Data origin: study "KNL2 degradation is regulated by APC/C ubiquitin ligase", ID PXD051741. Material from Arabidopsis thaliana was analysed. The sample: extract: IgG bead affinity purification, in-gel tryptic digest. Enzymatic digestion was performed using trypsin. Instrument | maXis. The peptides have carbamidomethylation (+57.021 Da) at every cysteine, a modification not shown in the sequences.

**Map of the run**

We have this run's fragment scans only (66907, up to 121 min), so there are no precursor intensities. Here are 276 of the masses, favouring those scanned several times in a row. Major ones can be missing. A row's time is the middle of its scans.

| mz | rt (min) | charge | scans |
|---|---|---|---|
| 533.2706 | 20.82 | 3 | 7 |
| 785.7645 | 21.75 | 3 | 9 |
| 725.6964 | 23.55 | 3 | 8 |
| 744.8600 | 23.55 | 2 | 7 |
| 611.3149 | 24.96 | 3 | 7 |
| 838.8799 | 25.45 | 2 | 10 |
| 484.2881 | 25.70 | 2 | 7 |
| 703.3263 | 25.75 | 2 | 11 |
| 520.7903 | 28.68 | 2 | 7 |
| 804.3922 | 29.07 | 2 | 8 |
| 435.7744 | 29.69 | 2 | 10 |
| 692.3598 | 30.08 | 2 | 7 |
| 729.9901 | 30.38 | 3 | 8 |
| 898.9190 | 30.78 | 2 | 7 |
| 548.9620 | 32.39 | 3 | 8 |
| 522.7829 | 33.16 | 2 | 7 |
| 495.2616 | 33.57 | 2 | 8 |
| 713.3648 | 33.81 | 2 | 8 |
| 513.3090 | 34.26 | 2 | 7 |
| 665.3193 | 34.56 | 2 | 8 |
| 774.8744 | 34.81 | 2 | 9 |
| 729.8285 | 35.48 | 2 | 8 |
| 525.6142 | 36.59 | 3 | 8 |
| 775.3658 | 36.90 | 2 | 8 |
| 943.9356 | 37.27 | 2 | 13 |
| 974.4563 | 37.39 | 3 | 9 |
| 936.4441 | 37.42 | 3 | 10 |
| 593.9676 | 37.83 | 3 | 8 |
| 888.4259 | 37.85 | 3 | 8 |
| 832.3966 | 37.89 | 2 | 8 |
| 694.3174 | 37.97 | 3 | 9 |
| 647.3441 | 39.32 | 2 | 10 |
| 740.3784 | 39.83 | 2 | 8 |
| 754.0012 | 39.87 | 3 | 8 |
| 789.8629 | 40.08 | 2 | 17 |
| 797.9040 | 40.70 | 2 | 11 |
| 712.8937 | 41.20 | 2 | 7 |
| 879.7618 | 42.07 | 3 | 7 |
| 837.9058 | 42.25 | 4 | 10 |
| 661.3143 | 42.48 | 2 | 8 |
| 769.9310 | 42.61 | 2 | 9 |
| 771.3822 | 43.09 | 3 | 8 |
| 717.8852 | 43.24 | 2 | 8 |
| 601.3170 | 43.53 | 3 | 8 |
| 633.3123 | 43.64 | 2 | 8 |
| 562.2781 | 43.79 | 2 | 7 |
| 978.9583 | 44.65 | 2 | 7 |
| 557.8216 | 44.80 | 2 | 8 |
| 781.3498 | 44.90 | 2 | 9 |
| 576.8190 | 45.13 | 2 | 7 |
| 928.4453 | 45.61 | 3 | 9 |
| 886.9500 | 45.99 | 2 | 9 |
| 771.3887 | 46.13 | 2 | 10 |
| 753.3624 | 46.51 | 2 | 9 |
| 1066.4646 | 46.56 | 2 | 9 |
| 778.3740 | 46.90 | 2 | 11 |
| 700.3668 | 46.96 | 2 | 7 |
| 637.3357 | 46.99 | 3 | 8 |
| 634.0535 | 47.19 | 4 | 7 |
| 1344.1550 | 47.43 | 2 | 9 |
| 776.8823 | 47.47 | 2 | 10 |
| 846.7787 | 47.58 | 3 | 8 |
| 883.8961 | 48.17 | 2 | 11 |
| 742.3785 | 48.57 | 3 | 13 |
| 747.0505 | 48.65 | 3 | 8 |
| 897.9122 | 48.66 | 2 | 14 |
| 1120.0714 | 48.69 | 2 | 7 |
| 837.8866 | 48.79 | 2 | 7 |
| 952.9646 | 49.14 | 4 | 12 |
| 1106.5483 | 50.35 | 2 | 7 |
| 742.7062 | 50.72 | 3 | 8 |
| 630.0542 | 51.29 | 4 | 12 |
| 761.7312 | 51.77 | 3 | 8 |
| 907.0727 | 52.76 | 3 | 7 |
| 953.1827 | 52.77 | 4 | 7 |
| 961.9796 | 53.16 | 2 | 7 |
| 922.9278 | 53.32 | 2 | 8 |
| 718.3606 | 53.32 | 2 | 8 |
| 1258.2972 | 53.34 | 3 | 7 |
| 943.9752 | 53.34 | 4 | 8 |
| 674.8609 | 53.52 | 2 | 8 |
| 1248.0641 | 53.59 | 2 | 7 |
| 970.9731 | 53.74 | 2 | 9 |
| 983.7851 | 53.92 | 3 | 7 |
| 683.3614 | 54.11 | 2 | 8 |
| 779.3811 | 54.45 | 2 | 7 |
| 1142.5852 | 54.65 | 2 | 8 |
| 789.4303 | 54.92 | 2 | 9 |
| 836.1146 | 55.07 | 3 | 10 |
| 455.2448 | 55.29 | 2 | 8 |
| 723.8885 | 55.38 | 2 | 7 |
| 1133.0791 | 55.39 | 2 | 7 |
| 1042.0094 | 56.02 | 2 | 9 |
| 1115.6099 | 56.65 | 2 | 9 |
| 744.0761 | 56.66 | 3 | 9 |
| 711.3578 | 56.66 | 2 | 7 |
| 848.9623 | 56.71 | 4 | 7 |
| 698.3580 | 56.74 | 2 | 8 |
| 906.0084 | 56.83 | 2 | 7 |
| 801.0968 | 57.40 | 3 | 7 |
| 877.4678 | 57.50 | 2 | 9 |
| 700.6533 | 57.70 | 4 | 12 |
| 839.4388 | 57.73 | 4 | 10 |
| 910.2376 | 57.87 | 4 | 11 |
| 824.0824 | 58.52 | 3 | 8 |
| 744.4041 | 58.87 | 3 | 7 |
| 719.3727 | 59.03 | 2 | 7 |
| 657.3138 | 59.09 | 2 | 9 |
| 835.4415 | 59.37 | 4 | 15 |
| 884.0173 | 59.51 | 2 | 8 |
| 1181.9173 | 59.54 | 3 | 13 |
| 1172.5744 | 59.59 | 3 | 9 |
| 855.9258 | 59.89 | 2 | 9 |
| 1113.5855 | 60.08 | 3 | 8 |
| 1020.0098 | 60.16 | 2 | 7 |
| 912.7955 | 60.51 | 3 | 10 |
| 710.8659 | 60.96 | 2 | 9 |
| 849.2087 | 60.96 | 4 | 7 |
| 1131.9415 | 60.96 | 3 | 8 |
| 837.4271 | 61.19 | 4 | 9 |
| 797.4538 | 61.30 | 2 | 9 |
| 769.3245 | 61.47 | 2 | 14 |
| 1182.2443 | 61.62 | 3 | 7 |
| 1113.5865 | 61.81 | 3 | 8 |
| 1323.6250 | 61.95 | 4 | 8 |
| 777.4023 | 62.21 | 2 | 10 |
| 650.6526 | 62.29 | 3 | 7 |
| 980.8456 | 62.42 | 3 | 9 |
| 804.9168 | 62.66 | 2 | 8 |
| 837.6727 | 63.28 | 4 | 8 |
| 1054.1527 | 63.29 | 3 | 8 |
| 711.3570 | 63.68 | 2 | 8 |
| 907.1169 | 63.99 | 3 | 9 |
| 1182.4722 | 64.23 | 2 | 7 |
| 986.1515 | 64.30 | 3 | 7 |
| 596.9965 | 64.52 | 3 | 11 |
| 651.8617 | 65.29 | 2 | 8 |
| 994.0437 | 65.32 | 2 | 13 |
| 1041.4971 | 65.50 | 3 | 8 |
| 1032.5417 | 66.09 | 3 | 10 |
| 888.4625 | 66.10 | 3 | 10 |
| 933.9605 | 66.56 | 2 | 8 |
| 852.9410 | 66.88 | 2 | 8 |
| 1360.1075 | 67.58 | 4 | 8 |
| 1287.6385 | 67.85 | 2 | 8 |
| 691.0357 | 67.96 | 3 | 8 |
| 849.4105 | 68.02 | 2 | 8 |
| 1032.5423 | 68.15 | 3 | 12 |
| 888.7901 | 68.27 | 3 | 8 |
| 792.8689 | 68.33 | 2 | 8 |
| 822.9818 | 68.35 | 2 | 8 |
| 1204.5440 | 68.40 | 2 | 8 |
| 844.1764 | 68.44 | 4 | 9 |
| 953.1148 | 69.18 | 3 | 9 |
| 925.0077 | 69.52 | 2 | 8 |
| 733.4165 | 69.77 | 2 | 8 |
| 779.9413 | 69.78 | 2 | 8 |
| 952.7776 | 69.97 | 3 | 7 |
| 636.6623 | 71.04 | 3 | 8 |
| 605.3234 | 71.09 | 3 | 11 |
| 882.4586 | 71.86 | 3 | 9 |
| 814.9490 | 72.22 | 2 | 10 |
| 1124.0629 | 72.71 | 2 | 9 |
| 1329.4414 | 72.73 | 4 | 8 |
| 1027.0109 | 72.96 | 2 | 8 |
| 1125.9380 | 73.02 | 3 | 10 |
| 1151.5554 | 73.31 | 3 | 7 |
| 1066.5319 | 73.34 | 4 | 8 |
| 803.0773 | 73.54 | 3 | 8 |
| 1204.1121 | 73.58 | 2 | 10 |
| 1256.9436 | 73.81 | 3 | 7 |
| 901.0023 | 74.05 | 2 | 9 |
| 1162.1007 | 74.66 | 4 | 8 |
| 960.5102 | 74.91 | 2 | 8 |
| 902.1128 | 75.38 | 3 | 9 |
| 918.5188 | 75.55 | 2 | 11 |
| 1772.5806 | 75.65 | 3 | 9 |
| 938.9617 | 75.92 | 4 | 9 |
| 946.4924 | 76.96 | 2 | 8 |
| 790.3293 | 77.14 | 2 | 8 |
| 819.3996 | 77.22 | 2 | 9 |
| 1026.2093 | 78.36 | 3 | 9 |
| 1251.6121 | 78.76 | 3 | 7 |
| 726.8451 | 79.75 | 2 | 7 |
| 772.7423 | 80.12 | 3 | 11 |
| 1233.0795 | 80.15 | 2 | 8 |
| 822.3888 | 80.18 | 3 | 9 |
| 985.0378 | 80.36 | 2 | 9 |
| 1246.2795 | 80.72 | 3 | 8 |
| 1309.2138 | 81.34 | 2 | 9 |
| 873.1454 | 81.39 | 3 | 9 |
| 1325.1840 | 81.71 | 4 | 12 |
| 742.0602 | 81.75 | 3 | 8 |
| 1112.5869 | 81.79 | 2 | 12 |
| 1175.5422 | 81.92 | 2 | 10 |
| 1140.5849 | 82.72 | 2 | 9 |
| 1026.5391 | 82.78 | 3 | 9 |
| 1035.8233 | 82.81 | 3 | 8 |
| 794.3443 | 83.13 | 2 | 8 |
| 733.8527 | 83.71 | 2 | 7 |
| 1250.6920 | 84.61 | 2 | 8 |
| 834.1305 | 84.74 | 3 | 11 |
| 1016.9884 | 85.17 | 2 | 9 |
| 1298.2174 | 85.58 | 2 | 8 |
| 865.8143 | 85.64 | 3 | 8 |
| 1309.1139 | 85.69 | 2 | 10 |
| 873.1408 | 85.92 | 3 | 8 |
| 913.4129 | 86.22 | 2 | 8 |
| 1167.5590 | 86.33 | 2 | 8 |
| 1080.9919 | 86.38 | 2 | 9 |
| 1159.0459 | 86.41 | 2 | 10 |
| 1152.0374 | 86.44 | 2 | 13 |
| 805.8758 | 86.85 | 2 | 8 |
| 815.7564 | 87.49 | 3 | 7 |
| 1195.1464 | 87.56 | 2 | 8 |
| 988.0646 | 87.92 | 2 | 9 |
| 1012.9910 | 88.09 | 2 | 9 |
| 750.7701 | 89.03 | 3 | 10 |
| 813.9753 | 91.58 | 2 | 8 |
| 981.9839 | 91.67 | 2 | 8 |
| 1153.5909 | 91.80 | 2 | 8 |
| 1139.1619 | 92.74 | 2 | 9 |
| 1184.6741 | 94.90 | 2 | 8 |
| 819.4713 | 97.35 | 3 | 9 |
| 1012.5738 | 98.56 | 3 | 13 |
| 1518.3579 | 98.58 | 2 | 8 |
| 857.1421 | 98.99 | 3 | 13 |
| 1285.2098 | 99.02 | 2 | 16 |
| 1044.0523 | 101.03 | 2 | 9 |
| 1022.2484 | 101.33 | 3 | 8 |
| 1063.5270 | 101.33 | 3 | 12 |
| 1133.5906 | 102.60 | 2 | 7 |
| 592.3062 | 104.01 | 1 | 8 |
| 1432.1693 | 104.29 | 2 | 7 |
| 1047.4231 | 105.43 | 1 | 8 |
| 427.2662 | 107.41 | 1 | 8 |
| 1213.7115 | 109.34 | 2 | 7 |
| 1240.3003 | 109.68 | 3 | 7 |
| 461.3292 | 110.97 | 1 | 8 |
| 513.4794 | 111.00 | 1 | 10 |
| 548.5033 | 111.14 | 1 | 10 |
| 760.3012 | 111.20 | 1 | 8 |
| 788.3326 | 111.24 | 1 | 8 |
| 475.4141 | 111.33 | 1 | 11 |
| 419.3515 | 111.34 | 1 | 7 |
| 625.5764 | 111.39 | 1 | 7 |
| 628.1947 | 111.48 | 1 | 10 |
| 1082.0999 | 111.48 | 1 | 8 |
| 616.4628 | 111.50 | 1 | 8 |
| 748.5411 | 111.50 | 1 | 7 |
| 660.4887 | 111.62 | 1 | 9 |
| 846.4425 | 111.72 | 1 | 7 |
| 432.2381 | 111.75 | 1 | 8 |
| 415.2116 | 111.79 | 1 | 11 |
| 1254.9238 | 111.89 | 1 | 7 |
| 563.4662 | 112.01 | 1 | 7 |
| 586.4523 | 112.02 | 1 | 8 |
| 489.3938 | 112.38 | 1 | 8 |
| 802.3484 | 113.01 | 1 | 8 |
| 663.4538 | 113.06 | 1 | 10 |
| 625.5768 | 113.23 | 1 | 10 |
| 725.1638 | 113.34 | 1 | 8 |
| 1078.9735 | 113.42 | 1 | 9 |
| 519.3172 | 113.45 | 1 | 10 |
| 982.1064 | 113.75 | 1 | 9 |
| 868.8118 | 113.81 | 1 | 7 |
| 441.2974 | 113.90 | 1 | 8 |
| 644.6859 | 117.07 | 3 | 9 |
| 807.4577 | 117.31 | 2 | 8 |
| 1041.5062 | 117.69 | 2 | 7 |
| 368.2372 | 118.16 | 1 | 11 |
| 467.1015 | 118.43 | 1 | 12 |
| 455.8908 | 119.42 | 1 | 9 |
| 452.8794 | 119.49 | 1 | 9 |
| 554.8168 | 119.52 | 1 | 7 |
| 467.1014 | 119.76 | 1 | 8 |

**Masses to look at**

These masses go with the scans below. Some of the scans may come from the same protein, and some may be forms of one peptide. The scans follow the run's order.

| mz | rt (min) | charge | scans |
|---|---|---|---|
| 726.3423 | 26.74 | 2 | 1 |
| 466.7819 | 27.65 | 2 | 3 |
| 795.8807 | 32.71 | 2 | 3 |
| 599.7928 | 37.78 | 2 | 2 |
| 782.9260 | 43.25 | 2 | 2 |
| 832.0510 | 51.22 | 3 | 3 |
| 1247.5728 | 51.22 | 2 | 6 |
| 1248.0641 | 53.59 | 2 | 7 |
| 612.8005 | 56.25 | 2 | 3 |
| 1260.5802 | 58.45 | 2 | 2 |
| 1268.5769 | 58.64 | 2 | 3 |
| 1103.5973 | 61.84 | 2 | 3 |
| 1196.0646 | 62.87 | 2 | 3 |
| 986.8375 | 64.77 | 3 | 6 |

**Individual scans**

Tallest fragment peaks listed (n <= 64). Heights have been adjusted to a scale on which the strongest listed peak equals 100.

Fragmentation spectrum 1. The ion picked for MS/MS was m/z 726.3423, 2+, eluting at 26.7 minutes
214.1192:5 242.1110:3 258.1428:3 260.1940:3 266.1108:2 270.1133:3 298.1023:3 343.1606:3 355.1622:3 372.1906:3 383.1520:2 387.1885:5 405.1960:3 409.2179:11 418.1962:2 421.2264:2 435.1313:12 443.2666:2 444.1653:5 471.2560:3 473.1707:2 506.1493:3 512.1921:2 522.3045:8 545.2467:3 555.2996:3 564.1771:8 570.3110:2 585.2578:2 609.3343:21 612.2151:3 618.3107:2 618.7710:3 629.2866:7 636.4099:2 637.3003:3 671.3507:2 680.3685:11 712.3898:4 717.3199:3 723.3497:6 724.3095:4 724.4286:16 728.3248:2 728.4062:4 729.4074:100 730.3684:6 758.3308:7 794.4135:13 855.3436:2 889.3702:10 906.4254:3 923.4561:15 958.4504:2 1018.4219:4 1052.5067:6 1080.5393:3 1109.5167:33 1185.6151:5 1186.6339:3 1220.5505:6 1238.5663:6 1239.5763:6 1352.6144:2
Best match: VNEGEENASIAYR
ID confidence: 99%
Source protein: Eukaryotic translation initiation factor 3 subunit D (At5g44320, Q9FKV6)
Fragment ions: 214.12 (b2) | 343.16 (b3) | 383.15 (b4-NH3) | 409.22 (y3) | 512.19 (b5-NH3) | 522.30 (y4) | 609.33 (y5) | 680.37 (y6) | 794.41 (y7) | 906.43 (y8-NH3) | 923.46 (y8) | 1052.51 (y9) | 1109.52 (y10) | 1220.55 (y11-H2O) | 1238.57 (y11) | 1239.58 (y11 isotope) | 1352.61 (y12)

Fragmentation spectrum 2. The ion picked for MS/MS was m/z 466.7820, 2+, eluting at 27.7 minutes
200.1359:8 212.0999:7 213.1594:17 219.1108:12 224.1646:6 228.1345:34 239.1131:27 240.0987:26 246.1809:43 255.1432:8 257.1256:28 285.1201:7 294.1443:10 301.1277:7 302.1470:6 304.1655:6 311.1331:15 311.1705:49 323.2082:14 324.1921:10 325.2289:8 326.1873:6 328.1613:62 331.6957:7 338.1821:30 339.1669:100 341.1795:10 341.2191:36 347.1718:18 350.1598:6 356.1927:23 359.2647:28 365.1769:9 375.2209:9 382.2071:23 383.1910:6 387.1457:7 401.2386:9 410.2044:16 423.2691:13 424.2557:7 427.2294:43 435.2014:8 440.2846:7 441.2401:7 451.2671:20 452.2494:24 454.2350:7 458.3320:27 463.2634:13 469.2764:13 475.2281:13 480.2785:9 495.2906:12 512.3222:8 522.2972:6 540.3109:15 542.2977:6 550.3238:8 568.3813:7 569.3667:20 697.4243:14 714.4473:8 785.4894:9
Best match: FAQQVLVK
ID confidence: 99%
Source protein: Eukaryotic translation initiation factor 3 subunit D (At5g44320, Q9FKV6)
Fragment ions: 219.11 (b2) | 246.18 (y2) | 347.17 (b3) | 359.26 (y3) | 458.33 (y4) | 475.23 (b4) | 569.37 (y5-NH3) | 697.42 (y6-NH3) | 714.45 (y6) | 785.49 (y7)

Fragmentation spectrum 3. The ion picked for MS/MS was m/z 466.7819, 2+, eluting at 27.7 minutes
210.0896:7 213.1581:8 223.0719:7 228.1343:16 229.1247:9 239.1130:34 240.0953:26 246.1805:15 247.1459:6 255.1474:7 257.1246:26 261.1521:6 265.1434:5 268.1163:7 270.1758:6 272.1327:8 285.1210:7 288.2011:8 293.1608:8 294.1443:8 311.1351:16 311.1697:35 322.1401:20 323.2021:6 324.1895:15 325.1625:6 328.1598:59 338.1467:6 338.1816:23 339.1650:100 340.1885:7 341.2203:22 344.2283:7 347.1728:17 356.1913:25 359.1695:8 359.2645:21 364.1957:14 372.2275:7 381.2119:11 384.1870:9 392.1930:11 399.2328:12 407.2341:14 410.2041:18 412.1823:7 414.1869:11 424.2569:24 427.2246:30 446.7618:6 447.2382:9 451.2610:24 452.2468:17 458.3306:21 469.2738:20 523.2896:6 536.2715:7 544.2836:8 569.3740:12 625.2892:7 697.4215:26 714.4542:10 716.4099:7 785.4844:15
Same precursor as scan 2 and at about the same time. Recurring here: scan 2's b3, y2, y3, y4, y6 and y7.
Best match: FAQQVLVK
ID confidence: 90%
Source protein: Eukaryotic translation initiation factor 3 subunit D (At5g44320, Q9FKV6)
Fragment ions: 246.18 (y2) | 347.17 (b3) | 359.26 (y3) | 458.33 (y4) | 569.37 (y5-NH3) | 697.42 (y6-NH3) | 714.45 (y6) | 785.48 (y7)

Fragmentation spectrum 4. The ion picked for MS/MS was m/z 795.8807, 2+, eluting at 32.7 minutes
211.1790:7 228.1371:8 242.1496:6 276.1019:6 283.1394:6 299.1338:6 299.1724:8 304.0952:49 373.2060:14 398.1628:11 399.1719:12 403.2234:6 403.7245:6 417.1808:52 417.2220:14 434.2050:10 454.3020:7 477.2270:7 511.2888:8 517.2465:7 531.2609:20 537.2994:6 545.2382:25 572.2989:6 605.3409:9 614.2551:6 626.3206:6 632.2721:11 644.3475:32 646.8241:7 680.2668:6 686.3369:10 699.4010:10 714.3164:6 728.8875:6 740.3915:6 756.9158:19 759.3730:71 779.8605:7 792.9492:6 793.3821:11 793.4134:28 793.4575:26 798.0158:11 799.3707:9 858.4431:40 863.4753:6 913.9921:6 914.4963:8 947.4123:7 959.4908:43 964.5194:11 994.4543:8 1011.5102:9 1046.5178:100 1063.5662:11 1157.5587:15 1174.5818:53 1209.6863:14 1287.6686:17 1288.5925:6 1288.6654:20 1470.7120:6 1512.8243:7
Best match: CE[Methyl]LQSTVDLNNQR
ID confidence: 90%
Source protein: Eukaryotic translation initiation factor 3 subunit D (At5g44320, Q9FKV6)
Fragment ions: 242.15 (internal LQ) | 276.10 (a2) | 304.10 (b2) | 399.17 (b3-H2O) | 417.18 (b3) | 417.22 (y3) | 517.25 (a4) | 531.26 (y4) | 545.24 (b4) | 614.26 (b5-H2O) | 632.27 (b5) | 644.35 (y5) | 759.37 (y6) | 858.44 (y7) | 947.41 (b8) | 959.49 (y8) | 1046.52 (y9) | 1157.56 (y10-NH3) | 1174.58 (y10) | 1287.67 (y11) | 1288.59 (b11) | 1288.67 (y11 isotope)

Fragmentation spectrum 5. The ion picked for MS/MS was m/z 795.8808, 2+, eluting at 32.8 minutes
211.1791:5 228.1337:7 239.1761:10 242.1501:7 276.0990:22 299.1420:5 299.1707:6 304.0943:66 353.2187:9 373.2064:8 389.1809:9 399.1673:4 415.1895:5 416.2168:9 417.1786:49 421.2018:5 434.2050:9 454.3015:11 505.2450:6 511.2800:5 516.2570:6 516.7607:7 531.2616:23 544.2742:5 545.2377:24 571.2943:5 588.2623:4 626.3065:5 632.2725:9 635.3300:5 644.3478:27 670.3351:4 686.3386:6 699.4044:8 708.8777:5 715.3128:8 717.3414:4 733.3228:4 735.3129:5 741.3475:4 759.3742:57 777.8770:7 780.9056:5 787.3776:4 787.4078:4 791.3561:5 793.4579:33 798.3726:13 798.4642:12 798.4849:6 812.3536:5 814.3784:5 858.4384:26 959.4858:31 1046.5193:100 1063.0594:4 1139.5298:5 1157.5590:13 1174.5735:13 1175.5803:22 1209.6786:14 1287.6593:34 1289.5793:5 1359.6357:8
The same precursor as scan 4 and at about the same time. Shared peaks include scan 4's y4, y5, y6, y7, y8, y9, y10 and y11.
Best match: CE[Methyl]LQSTVDLNNQR
ID confidence: 90%
Source protein: Eukaryotic translation initiation factor 3 subunit D (At5g44320, Q9FKV6)
Fragment ions: 228.13 (internal LN) | 242.15 (internal LQ) | 276.10 (a2) | 304.09 (b2) | 389.18 (a3) | 399.17 (b3-H2O) | 417.18 (b3) | 531.26 (y4) | 545.24 (b4) | 632.27 (b5) | 635.33 (y11-H2O^2) | 644.35 (y5) | 715.31 (b6-H2O) | 733.32 (b6) | 759.37 (y6) | 814.38 (b7-H2O) | 858.44 (y7) | 959.49 (y8) | 1046.52 (y9) | 1157.56 (y10-NH3) | 1174.57 (y10) | 1287.66 (y11)

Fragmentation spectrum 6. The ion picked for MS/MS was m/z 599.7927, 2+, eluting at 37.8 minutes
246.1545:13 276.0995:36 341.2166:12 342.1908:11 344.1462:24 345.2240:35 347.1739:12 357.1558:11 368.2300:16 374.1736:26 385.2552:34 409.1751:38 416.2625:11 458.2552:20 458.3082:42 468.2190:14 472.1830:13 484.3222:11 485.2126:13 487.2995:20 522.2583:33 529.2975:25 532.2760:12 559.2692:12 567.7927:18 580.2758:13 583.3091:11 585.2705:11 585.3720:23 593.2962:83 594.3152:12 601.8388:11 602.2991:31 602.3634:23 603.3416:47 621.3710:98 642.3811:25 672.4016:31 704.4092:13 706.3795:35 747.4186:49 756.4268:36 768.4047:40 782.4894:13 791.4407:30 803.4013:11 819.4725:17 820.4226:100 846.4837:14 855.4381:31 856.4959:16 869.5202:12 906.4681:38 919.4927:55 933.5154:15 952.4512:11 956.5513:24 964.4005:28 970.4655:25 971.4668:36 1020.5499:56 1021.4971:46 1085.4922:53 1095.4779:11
Best match: LDDSM[Oxidation]YLVAR
ID confidence: 99%
Source protein: Eukaryotic translation initiation factor 3 subunit D (At5g44320, Q9FKV6)
Fragment ions: 246.15 (y2) | 344.15 (b3) | 345.22 (y3) | 458.31 (y4) | 567.79 (parent-CH4SO^2) | 621.37 (y5) | 704.41 (y6-CH4SO) | 768.40 (y6) | 791.44 (y7-CH4SO) | 855.44 (y7) | 906.47 (y8-CH4SO) | 952.45 (y8-H2O) | 970.47 (y8) | 1021.50 (y9-CH4SO) | 1085.49 (y9)

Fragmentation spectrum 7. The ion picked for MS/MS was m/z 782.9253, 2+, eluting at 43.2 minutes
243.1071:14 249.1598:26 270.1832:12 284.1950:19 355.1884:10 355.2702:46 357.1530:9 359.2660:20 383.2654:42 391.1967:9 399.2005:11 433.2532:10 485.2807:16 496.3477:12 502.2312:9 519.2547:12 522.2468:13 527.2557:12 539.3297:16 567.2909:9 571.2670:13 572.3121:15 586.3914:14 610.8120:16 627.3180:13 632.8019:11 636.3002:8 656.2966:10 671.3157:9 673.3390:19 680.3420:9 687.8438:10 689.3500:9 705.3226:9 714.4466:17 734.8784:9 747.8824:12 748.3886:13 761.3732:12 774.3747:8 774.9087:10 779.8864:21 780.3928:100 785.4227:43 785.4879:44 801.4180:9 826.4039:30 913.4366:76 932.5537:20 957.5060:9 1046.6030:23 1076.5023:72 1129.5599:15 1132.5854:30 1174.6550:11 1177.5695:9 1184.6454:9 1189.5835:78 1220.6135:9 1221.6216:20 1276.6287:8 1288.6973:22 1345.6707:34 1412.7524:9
Compared with scan 2, this peptide measures about 632.29 Da heavier. Shared peaks include that scan's y3, y6 and y7.
Best match: YINQNFAQQVLVK
ID confidence: 99%
Source protein: Eukaryotic translation initiation factor 3 subunit D (At5g44320, Q9FKV6)
Fragment ions: 249.16 (a2) | 357.15 (internal NQN) | 359.27 (y3) | 391.20 (b3) | 502.23 (b4-NH3) | 519.25 (b4) | 586.39 (y5) | 714.45 (y6) | 785.49 (y7) | 932.55 (y8) | 1046.60 (y9) | 1174.66 (y10) | 1288.70 (y11)

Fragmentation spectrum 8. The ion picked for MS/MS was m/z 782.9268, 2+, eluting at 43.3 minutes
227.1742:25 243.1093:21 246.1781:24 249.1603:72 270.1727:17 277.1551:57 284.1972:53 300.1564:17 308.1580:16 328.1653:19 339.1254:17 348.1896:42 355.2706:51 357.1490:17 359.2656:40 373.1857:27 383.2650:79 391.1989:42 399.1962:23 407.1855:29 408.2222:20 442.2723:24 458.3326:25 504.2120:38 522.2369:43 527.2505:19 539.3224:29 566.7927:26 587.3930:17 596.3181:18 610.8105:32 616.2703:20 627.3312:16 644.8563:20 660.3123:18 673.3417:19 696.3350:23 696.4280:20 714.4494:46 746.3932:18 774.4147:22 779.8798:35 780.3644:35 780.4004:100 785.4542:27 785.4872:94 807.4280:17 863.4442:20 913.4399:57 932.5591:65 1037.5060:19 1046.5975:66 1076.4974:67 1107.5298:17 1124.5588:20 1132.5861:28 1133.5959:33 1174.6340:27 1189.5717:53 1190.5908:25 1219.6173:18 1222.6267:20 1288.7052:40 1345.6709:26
The same precursor as scan 7 and at about the same time. The peaks in common include that scan's b3, y3, y6, y7, y8, y9 and y11.
Best match: YINQNFAQQVLVK
ID confidence: 99%
Source protein: Eukaryotic translation initiation factor 3 subunit D (At5g44320, Q9FKV6)
Fragment ions: 246.18 (y2) | 249.16 (a2) | 277.16 (b2) | 357.15 (internal NQN) | 359.27 (y3) | 373.19 (b3-H2O) | 391.20 (b3) | 458.33 (y4) | 616.27 (b5-NH3) | 644.86 (y11^2) | 714.45 (y6) | 774.41 (parent-NH3^2) | 780.36 (b6) | 785.49 (y7) | 932.56 (y8) | 1046.60 (y9) | 1107.53 (b9) | 1189.57 (b10-NH3) | 1288.71 (y11)

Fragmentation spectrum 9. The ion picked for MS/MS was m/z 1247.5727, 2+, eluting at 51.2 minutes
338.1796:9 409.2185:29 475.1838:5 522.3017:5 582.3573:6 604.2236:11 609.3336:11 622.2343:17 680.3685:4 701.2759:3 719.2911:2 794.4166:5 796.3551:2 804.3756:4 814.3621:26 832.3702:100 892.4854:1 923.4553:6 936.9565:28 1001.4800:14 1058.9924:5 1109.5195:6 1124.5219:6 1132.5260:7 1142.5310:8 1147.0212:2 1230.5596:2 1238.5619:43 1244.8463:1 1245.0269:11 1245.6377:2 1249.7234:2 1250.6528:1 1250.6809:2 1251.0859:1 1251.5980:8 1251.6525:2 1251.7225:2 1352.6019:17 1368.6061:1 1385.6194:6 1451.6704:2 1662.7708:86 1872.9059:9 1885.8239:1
Relative to scan 1, the neutral mass is about 1042.46 Da heavier. Recurring here: scan 1's y4, y5, y6, y7, y8, y10, y11 and y12. Moved by the same mass: that scan's b3 to 1385.62 (b12 here).
Best match: ETFDEPIPNVNEGEENASIAYR
ID confidence: 99%
Source protein: Eukaryotic translation initiation factor 3 subunit D (At5g44320, Q9FKV6)
Fragment ions: 338.18 (y2) | 409.22 (y3) | 475.18 (b4-H2O) | 522.30 (y4) | 604.22 (b5-H2O) | 609.33 (y5) | 622.23 (b5) | 680.37 (y6) | 701.28 (b6-H2O) | 719.29 (b6) | 794.42 (y7) | 804.38 (a7) | 814.36 (b7-H2O) | 832.37 (b7) | 923.46 (y8) | 936.96 (y17^2) | 1001.48 (y18^2) | 1058.99 (y19^2) | 1109.52 (y10) | 1124.52 (b10-H2O) | 1132.53 (y20^2) | 1142.53 (b10) | 1238.56 (y11) | 1352.60 (y12) | 1385.62 (b12) | 1451.67 (y13) | 1662.77 (y15) | 1872.91 (y17)

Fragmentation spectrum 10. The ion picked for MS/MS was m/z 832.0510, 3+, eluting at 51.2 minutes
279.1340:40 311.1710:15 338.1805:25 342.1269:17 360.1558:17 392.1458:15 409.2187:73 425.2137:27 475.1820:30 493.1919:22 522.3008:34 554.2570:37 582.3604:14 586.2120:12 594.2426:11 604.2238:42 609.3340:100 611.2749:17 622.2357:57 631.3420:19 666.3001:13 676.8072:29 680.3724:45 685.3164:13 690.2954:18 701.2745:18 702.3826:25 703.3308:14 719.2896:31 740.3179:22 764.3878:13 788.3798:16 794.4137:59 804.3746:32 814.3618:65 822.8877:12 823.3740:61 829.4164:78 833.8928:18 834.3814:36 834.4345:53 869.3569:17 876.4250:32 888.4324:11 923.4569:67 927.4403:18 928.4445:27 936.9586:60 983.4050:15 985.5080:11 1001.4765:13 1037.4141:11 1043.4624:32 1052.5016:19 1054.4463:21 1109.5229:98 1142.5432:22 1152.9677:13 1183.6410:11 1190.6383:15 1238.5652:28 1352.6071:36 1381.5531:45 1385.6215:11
The same neutral mass as scan 9, at another charge and at about the same time. Recurring here: that scan's y6, y7, y8, y10, y11, y12, y17^2 and y18^2.
Best match: ETFDEPIPNVNEGEENASIAYR
ID confidence: 99%
Source protein: Eukaryotic translation initiation factor 3 subunit D (At5g44320, Q9FKV6)
Fragment ions: 311.17 (internal PNV) | 338.18 (y2) | 342.13 (internal DEP) | 360.16 (b3-H2O) | 392.15 (internal FDE) | 409.22 (y3) | 425.21 (internal PNVN) | 475.18 (b4-H2O) | 493.19 (b4) | 522.30 (y4) | 554.26 (internal PNVNE) | 594.24 (a5) | 604.22 (b5-H2O) | 609.33 (y5) | 611.27 (y11-NH3^2) | 622.24 (b5) | 676.81 (y12^2) | 680.37 (y6) | 701.27 (b6-H2O) | 719.29 (b6) | 794.41 (y7) | 814.36 (b7-H2O) | 822.89 (y15-H2O^2) | 823.37 (y15-NH3^2) | 888.43 (y16^2) | 923.46 (y8) | 928.44 (y17-NH3^2) | 936.96 (y17^2) | 1001.48 (y18^2) | 1043.46 (b9) | 1052.50 (y9) | 1109.52 (y10) | 1142.54 (b10) | 1238.57 (y11) | 1352.61 (y12) | 1385.62 (b12)

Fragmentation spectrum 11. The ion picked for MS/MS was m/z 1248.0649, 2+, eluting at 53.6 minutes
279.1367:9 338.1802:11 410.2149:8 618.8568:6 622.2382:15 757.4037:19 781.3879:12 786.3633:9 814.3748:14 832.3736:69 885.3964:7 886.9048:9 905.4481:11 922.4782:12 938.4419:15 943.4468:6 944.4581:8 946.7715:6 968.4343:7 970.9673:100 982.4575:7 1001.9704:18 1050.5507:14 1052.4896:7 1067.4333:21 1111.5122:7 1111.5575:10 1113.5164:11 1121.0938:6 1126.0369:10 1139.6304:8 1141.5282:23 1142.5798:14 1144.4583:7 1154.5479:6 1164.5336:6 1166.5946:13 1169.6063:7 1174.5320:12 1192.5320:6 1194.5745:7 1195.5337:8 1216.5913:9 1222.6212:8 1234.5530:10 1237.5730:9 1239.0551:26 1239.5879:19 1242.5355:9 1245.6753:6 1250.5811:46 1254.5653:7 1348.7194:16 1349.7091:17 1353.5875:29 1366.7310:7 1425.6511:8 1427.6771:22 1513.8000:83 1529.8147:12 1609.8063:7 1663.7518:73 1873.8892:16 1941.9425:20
Compared with scan 10, the neutral mass is about 0.98 Da heavier. The peaks in common include that scan's b5, y2 and y9. Shifted by that mass, divided by the ion's charge: scan 10's y12 to 1353.59, y18^2 to 1001.97.
Best match: ETFDEPIPNVN[Deamidated]EGEENASIAYR
ID confidence: 60%
Source protein: Eukaryotic translation initiation factor 3 subunit D (At5g44320, Q9FKV6), if the peptide is right
Fragment ions: 338.18 (y2) | 622.24 (b5) | 832.37 (b7) | 905.45 (y8-H2O) | 1001.97 (y18^2) | 1052.49 (y9) | 1174.53 (y21-H2O^2) | 1239.06 (parent-H2O^2) | 1353.59 (y12) | 1663.75 (y15) | 1873.89 (y17)

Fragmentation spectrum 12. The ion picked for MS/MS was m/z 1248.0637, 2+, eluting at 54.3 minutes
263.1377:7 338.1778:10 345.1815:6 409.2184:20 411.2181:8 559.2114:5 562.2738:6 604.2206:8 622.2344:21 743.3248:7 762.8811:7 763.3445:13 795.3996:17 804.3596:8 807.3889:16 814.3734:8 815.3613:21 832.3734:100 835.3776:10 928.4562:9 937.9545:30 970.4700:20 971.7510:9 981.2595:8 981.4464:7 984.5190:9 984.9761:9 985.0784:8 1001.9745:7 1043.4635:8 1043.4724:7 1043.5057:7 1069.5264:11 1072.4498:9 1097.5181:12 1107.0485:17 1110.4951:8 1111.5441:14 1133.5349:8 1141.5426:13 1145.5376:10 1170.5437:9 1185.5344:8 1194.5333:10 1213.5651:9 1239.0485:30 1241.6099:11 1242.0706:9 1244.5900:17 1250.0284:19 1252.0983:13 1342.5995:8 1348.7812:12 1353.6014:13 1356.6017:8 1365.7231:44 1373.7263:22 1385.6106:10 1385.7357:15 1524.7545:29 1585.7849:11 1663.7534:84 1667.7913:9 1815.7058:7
Relative to scan 10, the neutral mass is about 0.98 Da heavier. Recurring here: scan 10's b5, b9, b12, y2 and y3. Moved by the same mass, divided by the ion's charge: scan 10's y7 to 795.40, y10 to 1110.50, y12 to 1353.60, y18^2 to 1001.97.
Best match: ETFDEPIPNVNEGEEN[Deamidated]ASIAYR
ID confidence: 80%
Source protein: Eukaryotic translation initiation factor 3 subunit D (At5g44320, Q9FKV6), if the peptide is right
Fragment ions: 338.18 (y2) | 409.22 (y3) | 604.22 (b5-H2O) | 622.23 (b5) | 795.40 (y7) | 814.37 (b7-H2O) | 832.37 (b7) | 928.46 (y17-H2O^2) | 1001.97 (y18^2) | 1043.47 (b9) | 1110.50 (y10) | 1239.05 (parent-H2O^2) | 1353.60 (y12) | 1385.61 (b12) | 1663.75 (y15)

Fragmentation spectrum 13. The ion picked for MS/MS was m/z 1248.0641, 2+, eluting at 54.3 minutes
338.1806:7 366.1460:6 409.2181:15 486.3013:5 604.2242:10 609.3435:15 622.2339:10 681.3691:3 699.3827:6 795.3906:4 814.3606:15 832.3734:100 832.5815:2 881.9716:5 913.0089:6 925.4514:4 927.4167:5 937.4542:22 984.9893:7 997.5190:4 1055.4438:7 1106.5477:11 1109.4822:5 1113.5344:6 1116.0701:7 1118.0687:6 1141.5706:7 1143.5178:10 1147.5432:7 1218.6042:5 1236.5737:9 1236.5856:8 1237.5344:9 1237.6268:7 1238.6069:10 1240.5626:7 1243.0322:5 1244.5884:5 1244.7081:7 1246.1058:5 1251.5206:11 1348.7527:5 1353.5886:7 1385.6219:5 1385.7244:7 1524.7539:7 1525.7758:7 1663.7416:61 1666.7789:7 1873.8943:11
Relative to scan 10, the neutral mass is about 0.98 Da heavier. The peaks in common include scan 10's b5, b12, y2, y3 and y5. Shifted by that mass, divided by the ion's charge: scan 10's y7 to 795.39, y12 to 1353.59, y17^2 to 937.45.
Best match: ETFDEPIPNVNEGEEN[Deamidated]ASIAYR
ID confidence: 85%
Source protein: Eukaryotic translation initiation factor 3 subunit D (At5g44320, Q9FKV6)
Fragment ions: 338.18 (y2) | 409.22 (y3) | 604.22 (b5-H2O) | 609.34 (y5) | 622.23 (b5) | 795.39 (y7) | 814.36 (b7-H2O) | 832.37 (b7) | 937.45 (y17^2) | 1353.59 (y12) | 1385.62 (b12) | 1663.74 (y15) | 1873.89 (y17)

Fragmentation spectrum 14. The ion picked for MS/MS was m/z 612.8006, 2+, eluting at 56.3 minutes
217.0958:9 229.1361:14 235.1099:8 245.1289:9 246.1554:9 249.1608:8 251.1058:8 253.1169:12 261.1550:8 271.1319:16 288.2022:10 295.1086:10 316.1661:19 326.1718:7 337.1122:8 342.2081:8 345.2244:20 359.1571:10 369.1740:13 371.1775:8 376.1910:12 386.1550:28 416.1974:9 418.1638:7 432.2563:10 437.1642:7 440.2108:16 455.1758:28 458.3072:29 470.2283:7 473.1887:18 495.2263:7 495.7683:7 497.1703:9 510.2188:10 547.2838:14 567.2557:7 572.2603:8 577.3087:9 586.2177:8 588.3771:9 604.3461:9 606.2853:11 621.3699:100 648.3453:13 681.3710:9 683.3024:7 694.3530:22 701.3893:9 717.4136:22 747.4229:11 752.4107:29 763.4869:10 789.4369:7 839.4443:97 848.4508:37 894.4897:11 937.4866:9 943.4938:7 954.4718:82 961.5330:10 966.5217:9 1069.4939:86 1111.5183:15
Compared with scan 6, this peptide measures about 26.02 Da heavier. The peaks in common include scan 6's y2, y3, y4 and y5.
Best match: [Acetyl]-LDDSMYLVAR
ID confidence: 90%
Source protein: Eukaryotic translation initiation factor 3 subunit D (At5g44320, Q9FKV6)
Fragment ions: 246.16 (y2) | 253.12 (b2-H2O) | 271.13 (b2) | 295.11 (internal MY) | 345.22 (y3) | 386.16 (b3) | 455.18 (b4-H2O) | 458.31 (y4) | 473.19 (b4) | 495.23 (internal SMYL) | 497.17 (internal DSMY) | 586.22 (b5-H2O) | 604.35 (y5-NH3) | 621.37 (y5) | 752.41 (y6) | 839.44 (y7) | 954.47 (y8) | 1069.49 (y9)

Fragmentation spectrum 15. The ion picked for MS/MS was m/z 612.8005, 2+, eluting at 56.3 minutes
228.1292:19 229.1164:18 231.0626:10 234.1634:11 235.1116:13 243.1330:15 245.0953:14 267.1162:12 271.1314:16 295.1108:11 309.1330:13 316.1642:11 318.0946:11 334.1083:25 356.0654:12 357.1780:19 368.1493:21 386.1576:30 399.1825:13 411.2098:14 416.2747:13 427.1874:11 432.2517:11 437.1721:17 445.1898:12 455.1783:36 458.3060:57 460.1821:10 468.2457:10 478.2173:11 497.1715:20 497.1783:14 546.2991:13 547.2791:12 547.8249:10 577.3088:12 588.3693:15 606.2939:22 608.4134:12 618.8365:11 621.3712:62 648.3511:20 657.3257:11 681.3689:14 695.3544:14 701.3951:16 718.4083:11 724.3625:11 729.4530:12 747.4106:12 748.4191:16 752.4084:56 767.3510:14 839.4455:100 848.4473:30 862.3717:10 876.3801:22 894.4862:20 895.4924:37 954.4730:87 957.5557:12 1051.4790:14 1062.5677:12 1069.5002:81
The same precursor as scan 14 and at about the same time. Shared peaks include that scan's b2, b3, y4, y5, y6, y7, y8 and y9.
Best match: [Acetyl]-LDDSMYLVAR
ID confidence: 85%
Source protein: Eukaryotic translation initiation factor 3 subunit D (At5g44320, Q9FKV6)
Fragment ions: 231.06 (internal DD) | 243.13 (a2) | 267.12 (internal MY-CO) | 271.13 (b2) | 295.11 (internal MY) | 318.09 (internal DDS) | 334.11 (internal DSM) | 368.15 (b3-H2O) | 386.16 (b3) | 455.18 (b4-H2O) | 458.31 (y4) | 497.17 (internal DSMY) | 621.37 (y5) | 752.41 (y6) | 839.45 (y7) | 862.37 (b7-H2O) | 954.47 (y8) | 1051.48 (y9-H2O) | 1069.50 (y9)

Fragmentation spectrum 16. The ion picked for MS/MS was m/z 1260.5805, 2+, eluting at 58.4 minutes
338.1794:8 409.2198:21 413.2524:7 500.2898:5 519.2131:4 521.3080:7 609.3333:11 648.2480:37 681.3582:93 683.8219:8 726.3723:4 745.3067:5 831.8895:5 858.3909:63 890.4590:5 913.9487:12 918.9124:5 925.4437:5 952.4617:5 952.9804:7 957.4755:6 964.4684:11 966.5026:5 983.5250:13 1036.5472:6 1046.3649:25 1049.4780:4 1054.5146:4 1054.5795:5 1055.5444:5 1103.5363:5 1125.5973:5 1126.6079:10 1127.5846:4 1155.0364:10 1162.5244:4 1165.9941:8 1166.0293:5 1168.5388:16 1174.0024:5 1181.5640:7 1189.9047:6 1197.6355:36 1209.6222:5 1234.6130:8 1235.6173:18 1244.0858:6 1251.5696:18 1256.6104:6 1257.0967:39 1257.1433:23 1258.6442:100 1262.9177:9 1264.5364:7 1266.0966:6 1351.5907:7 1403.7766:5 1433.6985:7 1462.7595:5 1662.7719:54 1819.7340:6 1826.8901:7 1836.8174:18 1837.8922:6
Best match: [Delta:H(2)C(2)]-ETFDEPIPNVNEGEENASIAYR
ID confidence: 40%
Source protein: Eukaryotic translation initiation factor 3 subunit D (At5g44320, Q9FKV6), if the peptide is right
Fragment ions: 338.18 (y2) | 409.22 (y3) | 519.21 (b4) | 521.31 (internal PIPNV) | 609.33 (y5) | 648.25 (b5) | 745.31 (b6) | 831.89 (y15^2) | 858.39 (b7) | 1168.54 (b10) | 1251.57 (parent-H2O^2) | 1662.77 (y15)

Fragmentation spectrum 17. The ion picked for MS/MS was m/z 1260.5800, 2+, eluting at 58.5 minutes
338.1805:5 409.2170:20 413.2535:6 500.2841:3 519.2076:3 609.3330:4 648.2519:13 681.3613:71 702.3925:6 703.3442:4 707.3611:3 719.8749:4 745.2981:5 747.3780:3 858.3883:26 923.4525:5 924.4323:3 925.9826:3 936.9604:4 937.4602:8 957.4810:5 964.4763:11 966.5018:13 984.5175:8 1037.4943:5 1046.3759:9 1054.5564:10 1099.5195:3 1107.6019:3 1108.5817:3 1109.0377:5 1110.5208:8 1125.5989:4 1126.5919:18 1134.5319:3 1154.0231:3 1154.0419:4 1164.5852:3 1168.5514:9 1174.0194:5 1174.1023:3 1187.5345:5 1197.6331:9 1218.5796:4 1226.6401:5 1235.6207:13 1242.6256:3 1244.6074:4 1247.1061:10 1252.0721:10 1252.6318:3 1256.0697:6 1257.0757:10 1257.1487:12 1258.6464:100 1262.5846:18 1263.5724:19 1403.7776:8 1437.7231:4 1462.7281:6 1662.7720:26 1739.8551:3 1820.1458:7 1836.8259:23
Best match: [Delta:H(2)C(2)]-ETFDEPIPNVNEGEENASIAYR
ID confidence: 40%
Source protein: Eukaryotic translation initiation factor 3 subunit D (At5g44320, Q9FKV6), if the peptide is right
Fragment ions: 338.18 (y2) | 409.22 (y3) | 519.21 (b4) | 609.33 (y5) | 648.25 (b5) | 745.30 (b6) | 858.39 (b7) | 923.45 (y8) | 936.96 (y17^2) | 937.46 (y17^2 isotope) | 1168.55 (b10) | 1252.07 (parent-NH3^2) | 1662.77 (y15)

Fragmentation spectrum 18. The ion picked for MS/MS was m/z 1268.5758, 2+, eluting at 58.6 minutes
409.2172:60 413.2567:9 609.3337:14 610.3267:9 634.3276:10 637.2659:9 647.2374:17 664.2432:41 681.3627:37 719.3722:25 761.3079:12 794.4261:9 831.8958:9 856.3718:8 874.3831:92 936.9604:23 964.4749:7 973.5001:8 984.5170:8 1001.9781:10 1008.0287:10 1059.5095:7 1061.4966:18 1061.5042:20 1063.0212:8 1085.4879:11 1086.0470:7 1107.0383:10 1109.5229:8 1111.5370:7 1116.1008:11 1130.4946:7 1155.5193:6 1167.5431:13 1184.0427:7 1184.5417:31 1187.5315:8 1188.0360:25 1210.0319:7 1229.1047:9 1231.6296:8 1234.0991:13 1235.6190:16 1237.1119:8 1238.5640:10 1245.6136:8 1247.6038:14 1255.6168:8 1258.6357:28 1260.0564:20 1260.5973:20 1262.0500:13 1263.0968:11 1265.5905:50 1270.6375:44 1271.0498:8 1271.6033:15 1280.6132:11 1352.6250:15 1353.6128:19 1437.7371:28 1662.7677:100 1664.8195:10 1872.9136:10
Best match: [Acetyl]-ETFDEPIPNVNEGEENASIAYR
ID confidence: 40%
Source protein: Eukaryotic translation initiation factor 3 subunit D (At5g44320, Q9FKV6), if the peptide is right
Fragment ions: 409.22 (y3) | 609.33 (y5) | 664.24 (b5) | 761.31 (b6) | 794.43 (y7) | 831.90 (y15^2) | 856.37 (b7-H2O) | 874.38 (b7) | 936.96 (y17^2) | 1085.49 (b9) | 1109.52 (y10) | 1167.54 (b10-NH3) | 1184.54 (b10) | 1238.56 (y11) | 1260.06 (parent-NH3^2) | 1352.63 (y12) | 1662.77 (y15) | 1872.91 (y17)

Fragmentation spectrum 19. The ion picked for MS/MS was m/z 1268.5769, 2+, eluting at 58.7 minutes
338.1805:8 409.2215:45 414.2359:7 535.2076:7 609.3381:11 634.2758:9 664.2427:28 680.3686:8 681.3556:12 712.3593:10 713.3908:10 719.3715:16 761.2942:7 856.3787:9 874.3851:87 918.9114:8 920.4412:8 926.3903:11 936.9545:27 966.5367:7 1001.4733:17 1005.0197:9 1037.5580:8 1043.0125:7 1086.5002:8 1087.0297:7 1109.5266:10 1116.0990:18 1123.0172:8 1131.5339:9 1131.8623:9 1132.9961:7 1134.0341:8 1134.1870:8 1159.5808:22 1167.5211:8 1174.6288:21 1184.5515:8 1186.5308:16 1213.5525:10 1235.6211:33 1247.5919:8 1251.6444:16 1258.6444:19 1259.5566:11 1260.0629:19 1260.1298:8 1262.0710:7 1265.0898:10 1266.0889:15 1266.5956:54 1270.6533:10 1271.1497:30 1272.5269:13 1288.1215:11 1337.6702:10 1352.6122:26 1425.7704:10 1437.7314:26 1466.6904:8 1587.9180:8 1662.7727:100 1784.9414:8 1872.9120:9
Best match: [Acetyl]-ETFDEPIPNVNEGEENASIAYR
ID confidence: 35%
Source protein: Eukaryotic translation initiation factor 3 subunit D (At5g44320, Q9FKV6), if the peptide is right
Fragment ions: 338.18 (y2) | 409.22 (y3) | 535.21 (b4) | 609.34 (y5) | 664.24 (b5) | 680.37 (y6) | 761.29 (b6) | 856.38 (b7-H2O) | 874.39 (b7) | 936.95 (y17^2) | 1001.47 (y18^2) | 1109.53 (y10) | 1167.52 (b10-NH3) | 1184.55 (b10) | 1259.56 (parent-H2O^2) | 1260.06 (parent-NH3^2) | 1352.61 (y12) | 1662.77 (y15) | 1872.91 (y17)

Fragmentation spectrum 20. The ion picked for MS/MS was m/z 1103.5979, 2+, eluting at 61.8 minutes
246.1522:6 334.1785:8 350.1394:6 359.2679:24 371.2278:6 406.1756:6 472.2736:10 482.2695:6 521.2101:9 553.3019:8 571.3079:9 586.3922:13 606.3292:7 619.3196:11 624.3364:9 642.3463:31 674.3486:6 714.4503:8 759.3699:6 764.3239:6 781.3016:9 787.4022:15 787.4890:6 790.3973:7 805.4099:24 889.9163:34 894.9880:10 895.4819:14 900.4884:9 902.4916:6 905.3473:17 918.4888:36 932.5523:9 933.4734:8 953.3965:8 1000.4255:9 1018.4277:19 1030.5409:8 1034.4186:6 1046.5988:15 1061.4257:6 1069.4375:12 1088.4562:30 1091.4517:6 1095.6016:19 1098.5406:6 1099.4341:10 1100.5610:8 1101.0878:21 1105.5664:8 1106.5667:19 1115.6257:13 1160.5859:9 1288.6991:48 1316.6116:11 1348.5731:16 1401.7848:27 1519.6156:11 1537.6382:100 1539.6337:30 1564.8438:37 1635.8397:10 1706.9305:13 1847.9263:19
Relative to scan 8, the neutral mass is about 641.34 Da heavier. Shared peaks include scan 8's y3, y6, y8, y9 and y11. Shifted by that mass: that scan's b2 to 918.49 (b9 here).
Best match: SLGLEAAYINQNFAQQVLVK
ID confidence: 99%
Source protein: Eukaryotic translation initiation factor 3 subunit D (At5g44320, Q9FKV6)
Fragment ions: 359.27 (y3) | 371.23 (b4) | 553.30 (b6-H2O) | 571.31 (b6) | 586.39 (y5) | 624.34 (b7-H2O) | 642.35 (b7) | 714.45 (y6) | 787.40 (b8-H2O) | 805.41 (b8) | 900.49 (b9-H2O) | 918.49 (b9) | 932.55 (y8) | 1046.60 (y9) | 1160.59 (b11) | 1288.70 (y11) | 1401.78 (y12) | 1564.84 (y13) | 1706.93 (y15) | 1847.93 (b17)

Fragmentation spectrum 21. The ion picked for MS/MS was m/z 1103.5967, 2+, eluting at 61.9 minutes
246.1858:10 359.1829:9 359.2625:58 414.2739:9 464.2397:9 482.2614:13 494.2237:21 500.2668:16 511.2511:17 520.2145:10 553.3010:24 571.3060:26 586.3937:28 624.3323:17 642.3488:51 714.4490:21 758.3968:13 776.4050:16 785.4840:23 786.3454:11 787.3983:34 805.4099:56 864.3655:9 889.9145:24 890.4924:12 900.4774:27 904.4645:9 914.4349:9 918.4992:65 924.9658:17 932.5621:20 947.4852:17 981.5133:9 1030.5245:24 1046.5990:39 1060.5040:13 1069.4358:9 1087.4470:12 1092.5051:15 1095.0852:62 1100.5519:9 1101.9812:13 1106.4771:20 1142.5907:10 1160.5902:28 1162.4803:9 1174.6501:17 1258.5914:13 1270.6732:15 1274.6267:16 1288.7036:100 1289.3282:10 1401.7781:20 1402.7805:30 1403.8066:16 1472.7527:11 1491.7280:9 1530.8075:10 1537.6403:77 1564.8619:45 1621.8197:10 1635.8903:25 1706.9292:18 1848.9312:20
The same precursor as scan 20 and at about the same time. Recurring here: scan 20's y5, y6, y8, y9, y11, y12, y13 and y15.
Best match: SLGLEAAYINQNFAQQVLVK
ID confidence: 99%
Source protein: Eukaryotic translation initiation factor 3 subunit D (At5g44320, Q9FKV6)
Fragment ions: 246.19 (y2) | 359.26 (y3) | 482.26 (b5-H2O) | 500.27 (b5) | 553.30 (b6-H2O) | 571.31 (b6) | 586.39 (y5) | 624.33 (b7-H2O) | 642.35 (b7) | 714.45 (y6) | 785.48 (y7) | 787.40 (b8-H2O) | 805.41 (b8) | 890.49 (a9) | 900.48 (b9-H2O) | 918.50 (b9) | 932.56 (y8) | 1046.60 (y9) | 1095.09 (parent-NH3^2) | 1142.59 (b11-H2O) | 1160.59 (b11) | 1174.65 (y10) | 1274.63 (b12) | 1288.70 (y11) | 1401.78 (y12) | 1402.78 (y12 isotope) | 1564.86 (y13) | 1635.89 (y14) | 1706.93 (y15)

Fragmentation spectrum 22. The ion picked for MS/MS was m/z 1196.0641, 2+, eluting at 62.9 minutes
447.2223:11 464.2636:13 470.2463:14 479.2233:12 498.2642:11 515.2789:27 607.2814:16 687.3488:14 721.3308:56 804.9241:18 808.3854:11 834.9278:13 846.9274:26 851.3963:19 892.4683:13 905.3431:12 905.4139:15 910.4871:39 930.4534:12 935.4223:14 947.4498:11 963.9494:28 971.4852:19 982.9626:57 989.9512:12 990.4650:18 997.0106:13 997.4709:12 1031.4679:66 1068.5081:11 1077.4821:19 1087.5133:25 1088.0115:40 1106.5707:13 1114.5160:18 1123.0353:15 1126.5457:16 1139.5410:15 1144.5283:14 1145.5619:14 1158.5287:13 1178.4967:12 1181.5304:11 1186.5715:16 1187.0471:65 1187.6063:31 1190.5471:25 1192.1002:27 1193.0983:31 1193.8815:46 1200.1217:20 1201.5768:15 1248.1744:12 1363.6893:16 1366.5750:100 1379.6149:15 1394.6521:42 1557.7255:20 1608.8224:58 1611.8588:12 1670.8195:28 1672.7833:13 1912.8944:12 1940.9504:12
Best match: DDINSAHSLGLEAAYINQNFAQ
ID confidence: 90%
Source protein: Eukaryotic translation initiation factor 3 subunit D (At5g44320, Q9FKV6)
Fragment ions: 479.22 (y4) | 607.28 (y5) | 721.33 (y6) | 935.42 (b9-H2O) | 997.47 (y8) | 1068.51 (y9) | 1087.51 (b20^2) | 1088.01 (b20^2 isotope) | 1114.52 (b21-NH3^2) | 1123.04 (b21^2) | 1139.54 (y10) | 1187.05 (parent-H2O^2) | 1394.65 (b14) | 1557.73 (b15) | 1670.82 (b16) | 1912.89 (b18)

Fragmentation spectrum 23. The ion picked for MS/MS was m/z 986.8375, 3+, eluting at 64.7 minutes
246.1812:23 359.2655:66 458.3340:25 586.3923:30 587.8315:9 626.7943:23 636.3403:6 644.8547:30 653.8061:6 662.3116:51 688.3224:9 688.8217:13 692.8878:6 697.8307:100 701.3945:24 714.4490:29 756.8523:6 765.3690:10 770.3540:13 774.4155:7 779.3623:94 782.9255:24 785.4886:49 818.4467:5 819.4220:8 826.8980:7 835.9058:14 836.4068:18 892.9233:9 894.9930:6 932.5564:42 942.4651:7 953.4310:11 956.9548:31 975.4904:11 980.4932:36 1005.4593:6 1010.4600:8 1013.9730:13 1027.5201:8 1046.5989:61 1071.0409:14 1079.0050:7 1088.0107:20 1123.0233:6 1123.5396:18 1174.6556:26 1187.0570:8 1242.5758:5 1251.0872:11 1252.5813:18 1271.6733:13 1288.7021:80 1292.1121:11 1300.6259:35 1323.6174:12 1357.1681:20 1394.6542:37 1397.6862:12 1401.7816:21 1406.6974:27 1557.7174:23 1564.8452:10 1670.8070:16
Compared with scan 22, this peptide measures about 567.38 Da heavier. The peaks in common include that scan's b14, b15, b16 and b21^2. Shifted by that mass: that scan's y4 to 1046.60 (y9 here), y5 to 1174.66 (y10 here), y6 to 1288.70 (y11 here), y8 to 1564.85 (y13 here).
Best match: DDINSAHSLGLEAAYINQNFAQQVLVK
ID confidence: 99%
Source protein: Eukaryotic translation initiation factor 3 subunit D (At5g44320, Q9FKV6)
Fragment ions: 246.18 (y2) | 359.27 (y3) | 458.33 (y4) | 586.39 (y5) | 587.83 (y10^2) | 626.79 (b12^2) | 636.34 (y11-NH3^2) | 644.85 (y11^2) | 662.31 (b13^2) | 688.82 (b14-H2O^2) | 692.89 (y12-NH3^2) | 697.83 (b14^2) | 701.39 (y12^2) | 714.45 (y6) | 770.35 (b15-H2O^2) | 774.42 (y13-NH3^2) | 779.36 (b15^2) | 782.93 (y13^2) | 785.49 (y7) | 818.45 (y14^2) | 826.90 (b16-H2O^2) | 835.91 (b16^2) | 836.41 (b16^2 isotope) | 892.92 (b17^2) | 932.56 (y8) | 953.43 (b9) | 956.95 (b18^2) | 1005.46 (b19-NH3^2) | 1010.46 (b10) | 1013.97 (b19^2) | 1046.60 (y9) | 1079.01 (b20-NH3^2) | 1123.02 (b21^2) | 1123.54 (b11) | 1174.66 (y10) | 1187.06 (b22^2) | 1242.58 (b23-NH3^2) | 1251.09 (b23^2) | 1252.58 (b12) | 1271.67 (y11-NH3) | 1288.70 (y11) | 1292.11 (b24-NH3^2) | 1300.63 (b24^2) | 1323.62 (b13) | 1357.17 (b25^2) | 1394.65 (b14) | 1397.69 (b26-H2O^2) | 1401.78 (y12) | 1406.70 (b26^2) | 1557.72 (b15) | 1564.85 (y13) | 1670.81 (b16)

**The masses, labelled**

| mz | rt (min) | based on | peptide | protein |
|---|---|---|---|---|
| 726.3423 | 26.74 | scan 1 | VNEGEENASIAYR | Eukaryotic translation initiation factor 3 subunit D (Q9FKV6) |
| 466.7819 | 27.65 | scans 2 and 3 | FAQQVLVK | Eukaryotic translation initiation factor 3 subunit D (Q9FKV6) |
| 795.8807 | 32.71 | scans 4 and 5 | CE[Methyl]LQSTVDLNNQR | Eukaryotic translation initiation factor 3 subunit D (Q9FKV6) |
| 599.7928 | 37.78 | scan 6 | LDDSM[Oxidation]YLVAR | Eukaryotic translation initiation factor 3 subunit D (Q9FKV6) |
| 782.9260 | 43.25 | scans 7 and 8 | YINQNFAQQVLVK | Eukaryotic translation initiation factor 3 subunit D (Q9FKV6) |
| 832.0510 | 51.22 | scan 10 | ETFDEPIPNVNEGEENASIAYR | Eukaryotic translation initiation factor 3 subunit D (Q9FKV6) |
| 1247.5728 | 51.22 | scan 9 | ETFDEPIPNVNEGEENASIAYR | Eukaryotic translation initiation factor 3 subunit D (Q9FKV6) |
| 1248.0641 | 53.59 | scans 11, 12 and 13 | ETFDEPIPNVNEGEEN[Deamidated]ASIAYR | Eukaryotic translation initiation factor 3 subunit D (Q9FKV6) |
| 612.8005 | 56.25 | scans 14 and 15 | [Acetyl]-LDDSMYLVAR | Eukaryotic translation initiation factor 3 subunit D (Q9FKV6) |
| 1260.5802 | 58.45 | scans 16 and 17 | [Delta:H(2)C(2)]-ETFDEPIPNVNEGEENASIAYR (only a guess) | Eukaryotic translation initiation factor 3 subunit D (Q9FKV6), if the peptide is right |
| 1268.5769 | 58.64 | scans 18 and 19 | [Acetyl]-ETFDEPIPNVNEGEENASIAYR (only a guess) | Eukaryotic translation initiation factor 3 subunit D (Q9FKV6), if the peptide is right |
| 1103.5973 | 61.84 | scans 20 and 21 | SLGLEAAYINQNFAQQVLVK | Eukaryotic translation initiation factor 3 subunit D (Q9FKV6) |
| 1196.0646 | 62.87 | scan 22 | DDINSAHSLGLEAAYINQNFAQ | Eukaryotic translation initiation factor 3 subunit D (Q9FKV6) |
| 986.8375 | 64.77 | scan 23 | DDINSAHSLGLEAAYINQNFAQQVLVK | Eukaryotic translation initiation factor 3 subunit D (Q9FKV6) |

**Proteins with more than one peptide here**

- Scans 1, 2, 3, 4, 5, 6, 7, 8, 9, 10, 13, 14, 15, 20, 21, 22 and 23: 9 peptides of Eukaryotic translation initiation factor 3 subunit D (At5g44320, Q9FKV6). These scans cover residues 323-349, 354-375 and 381-403 of its 588 residues. Scans 11, 12, 16, 17, 18 and 19 may belong here too.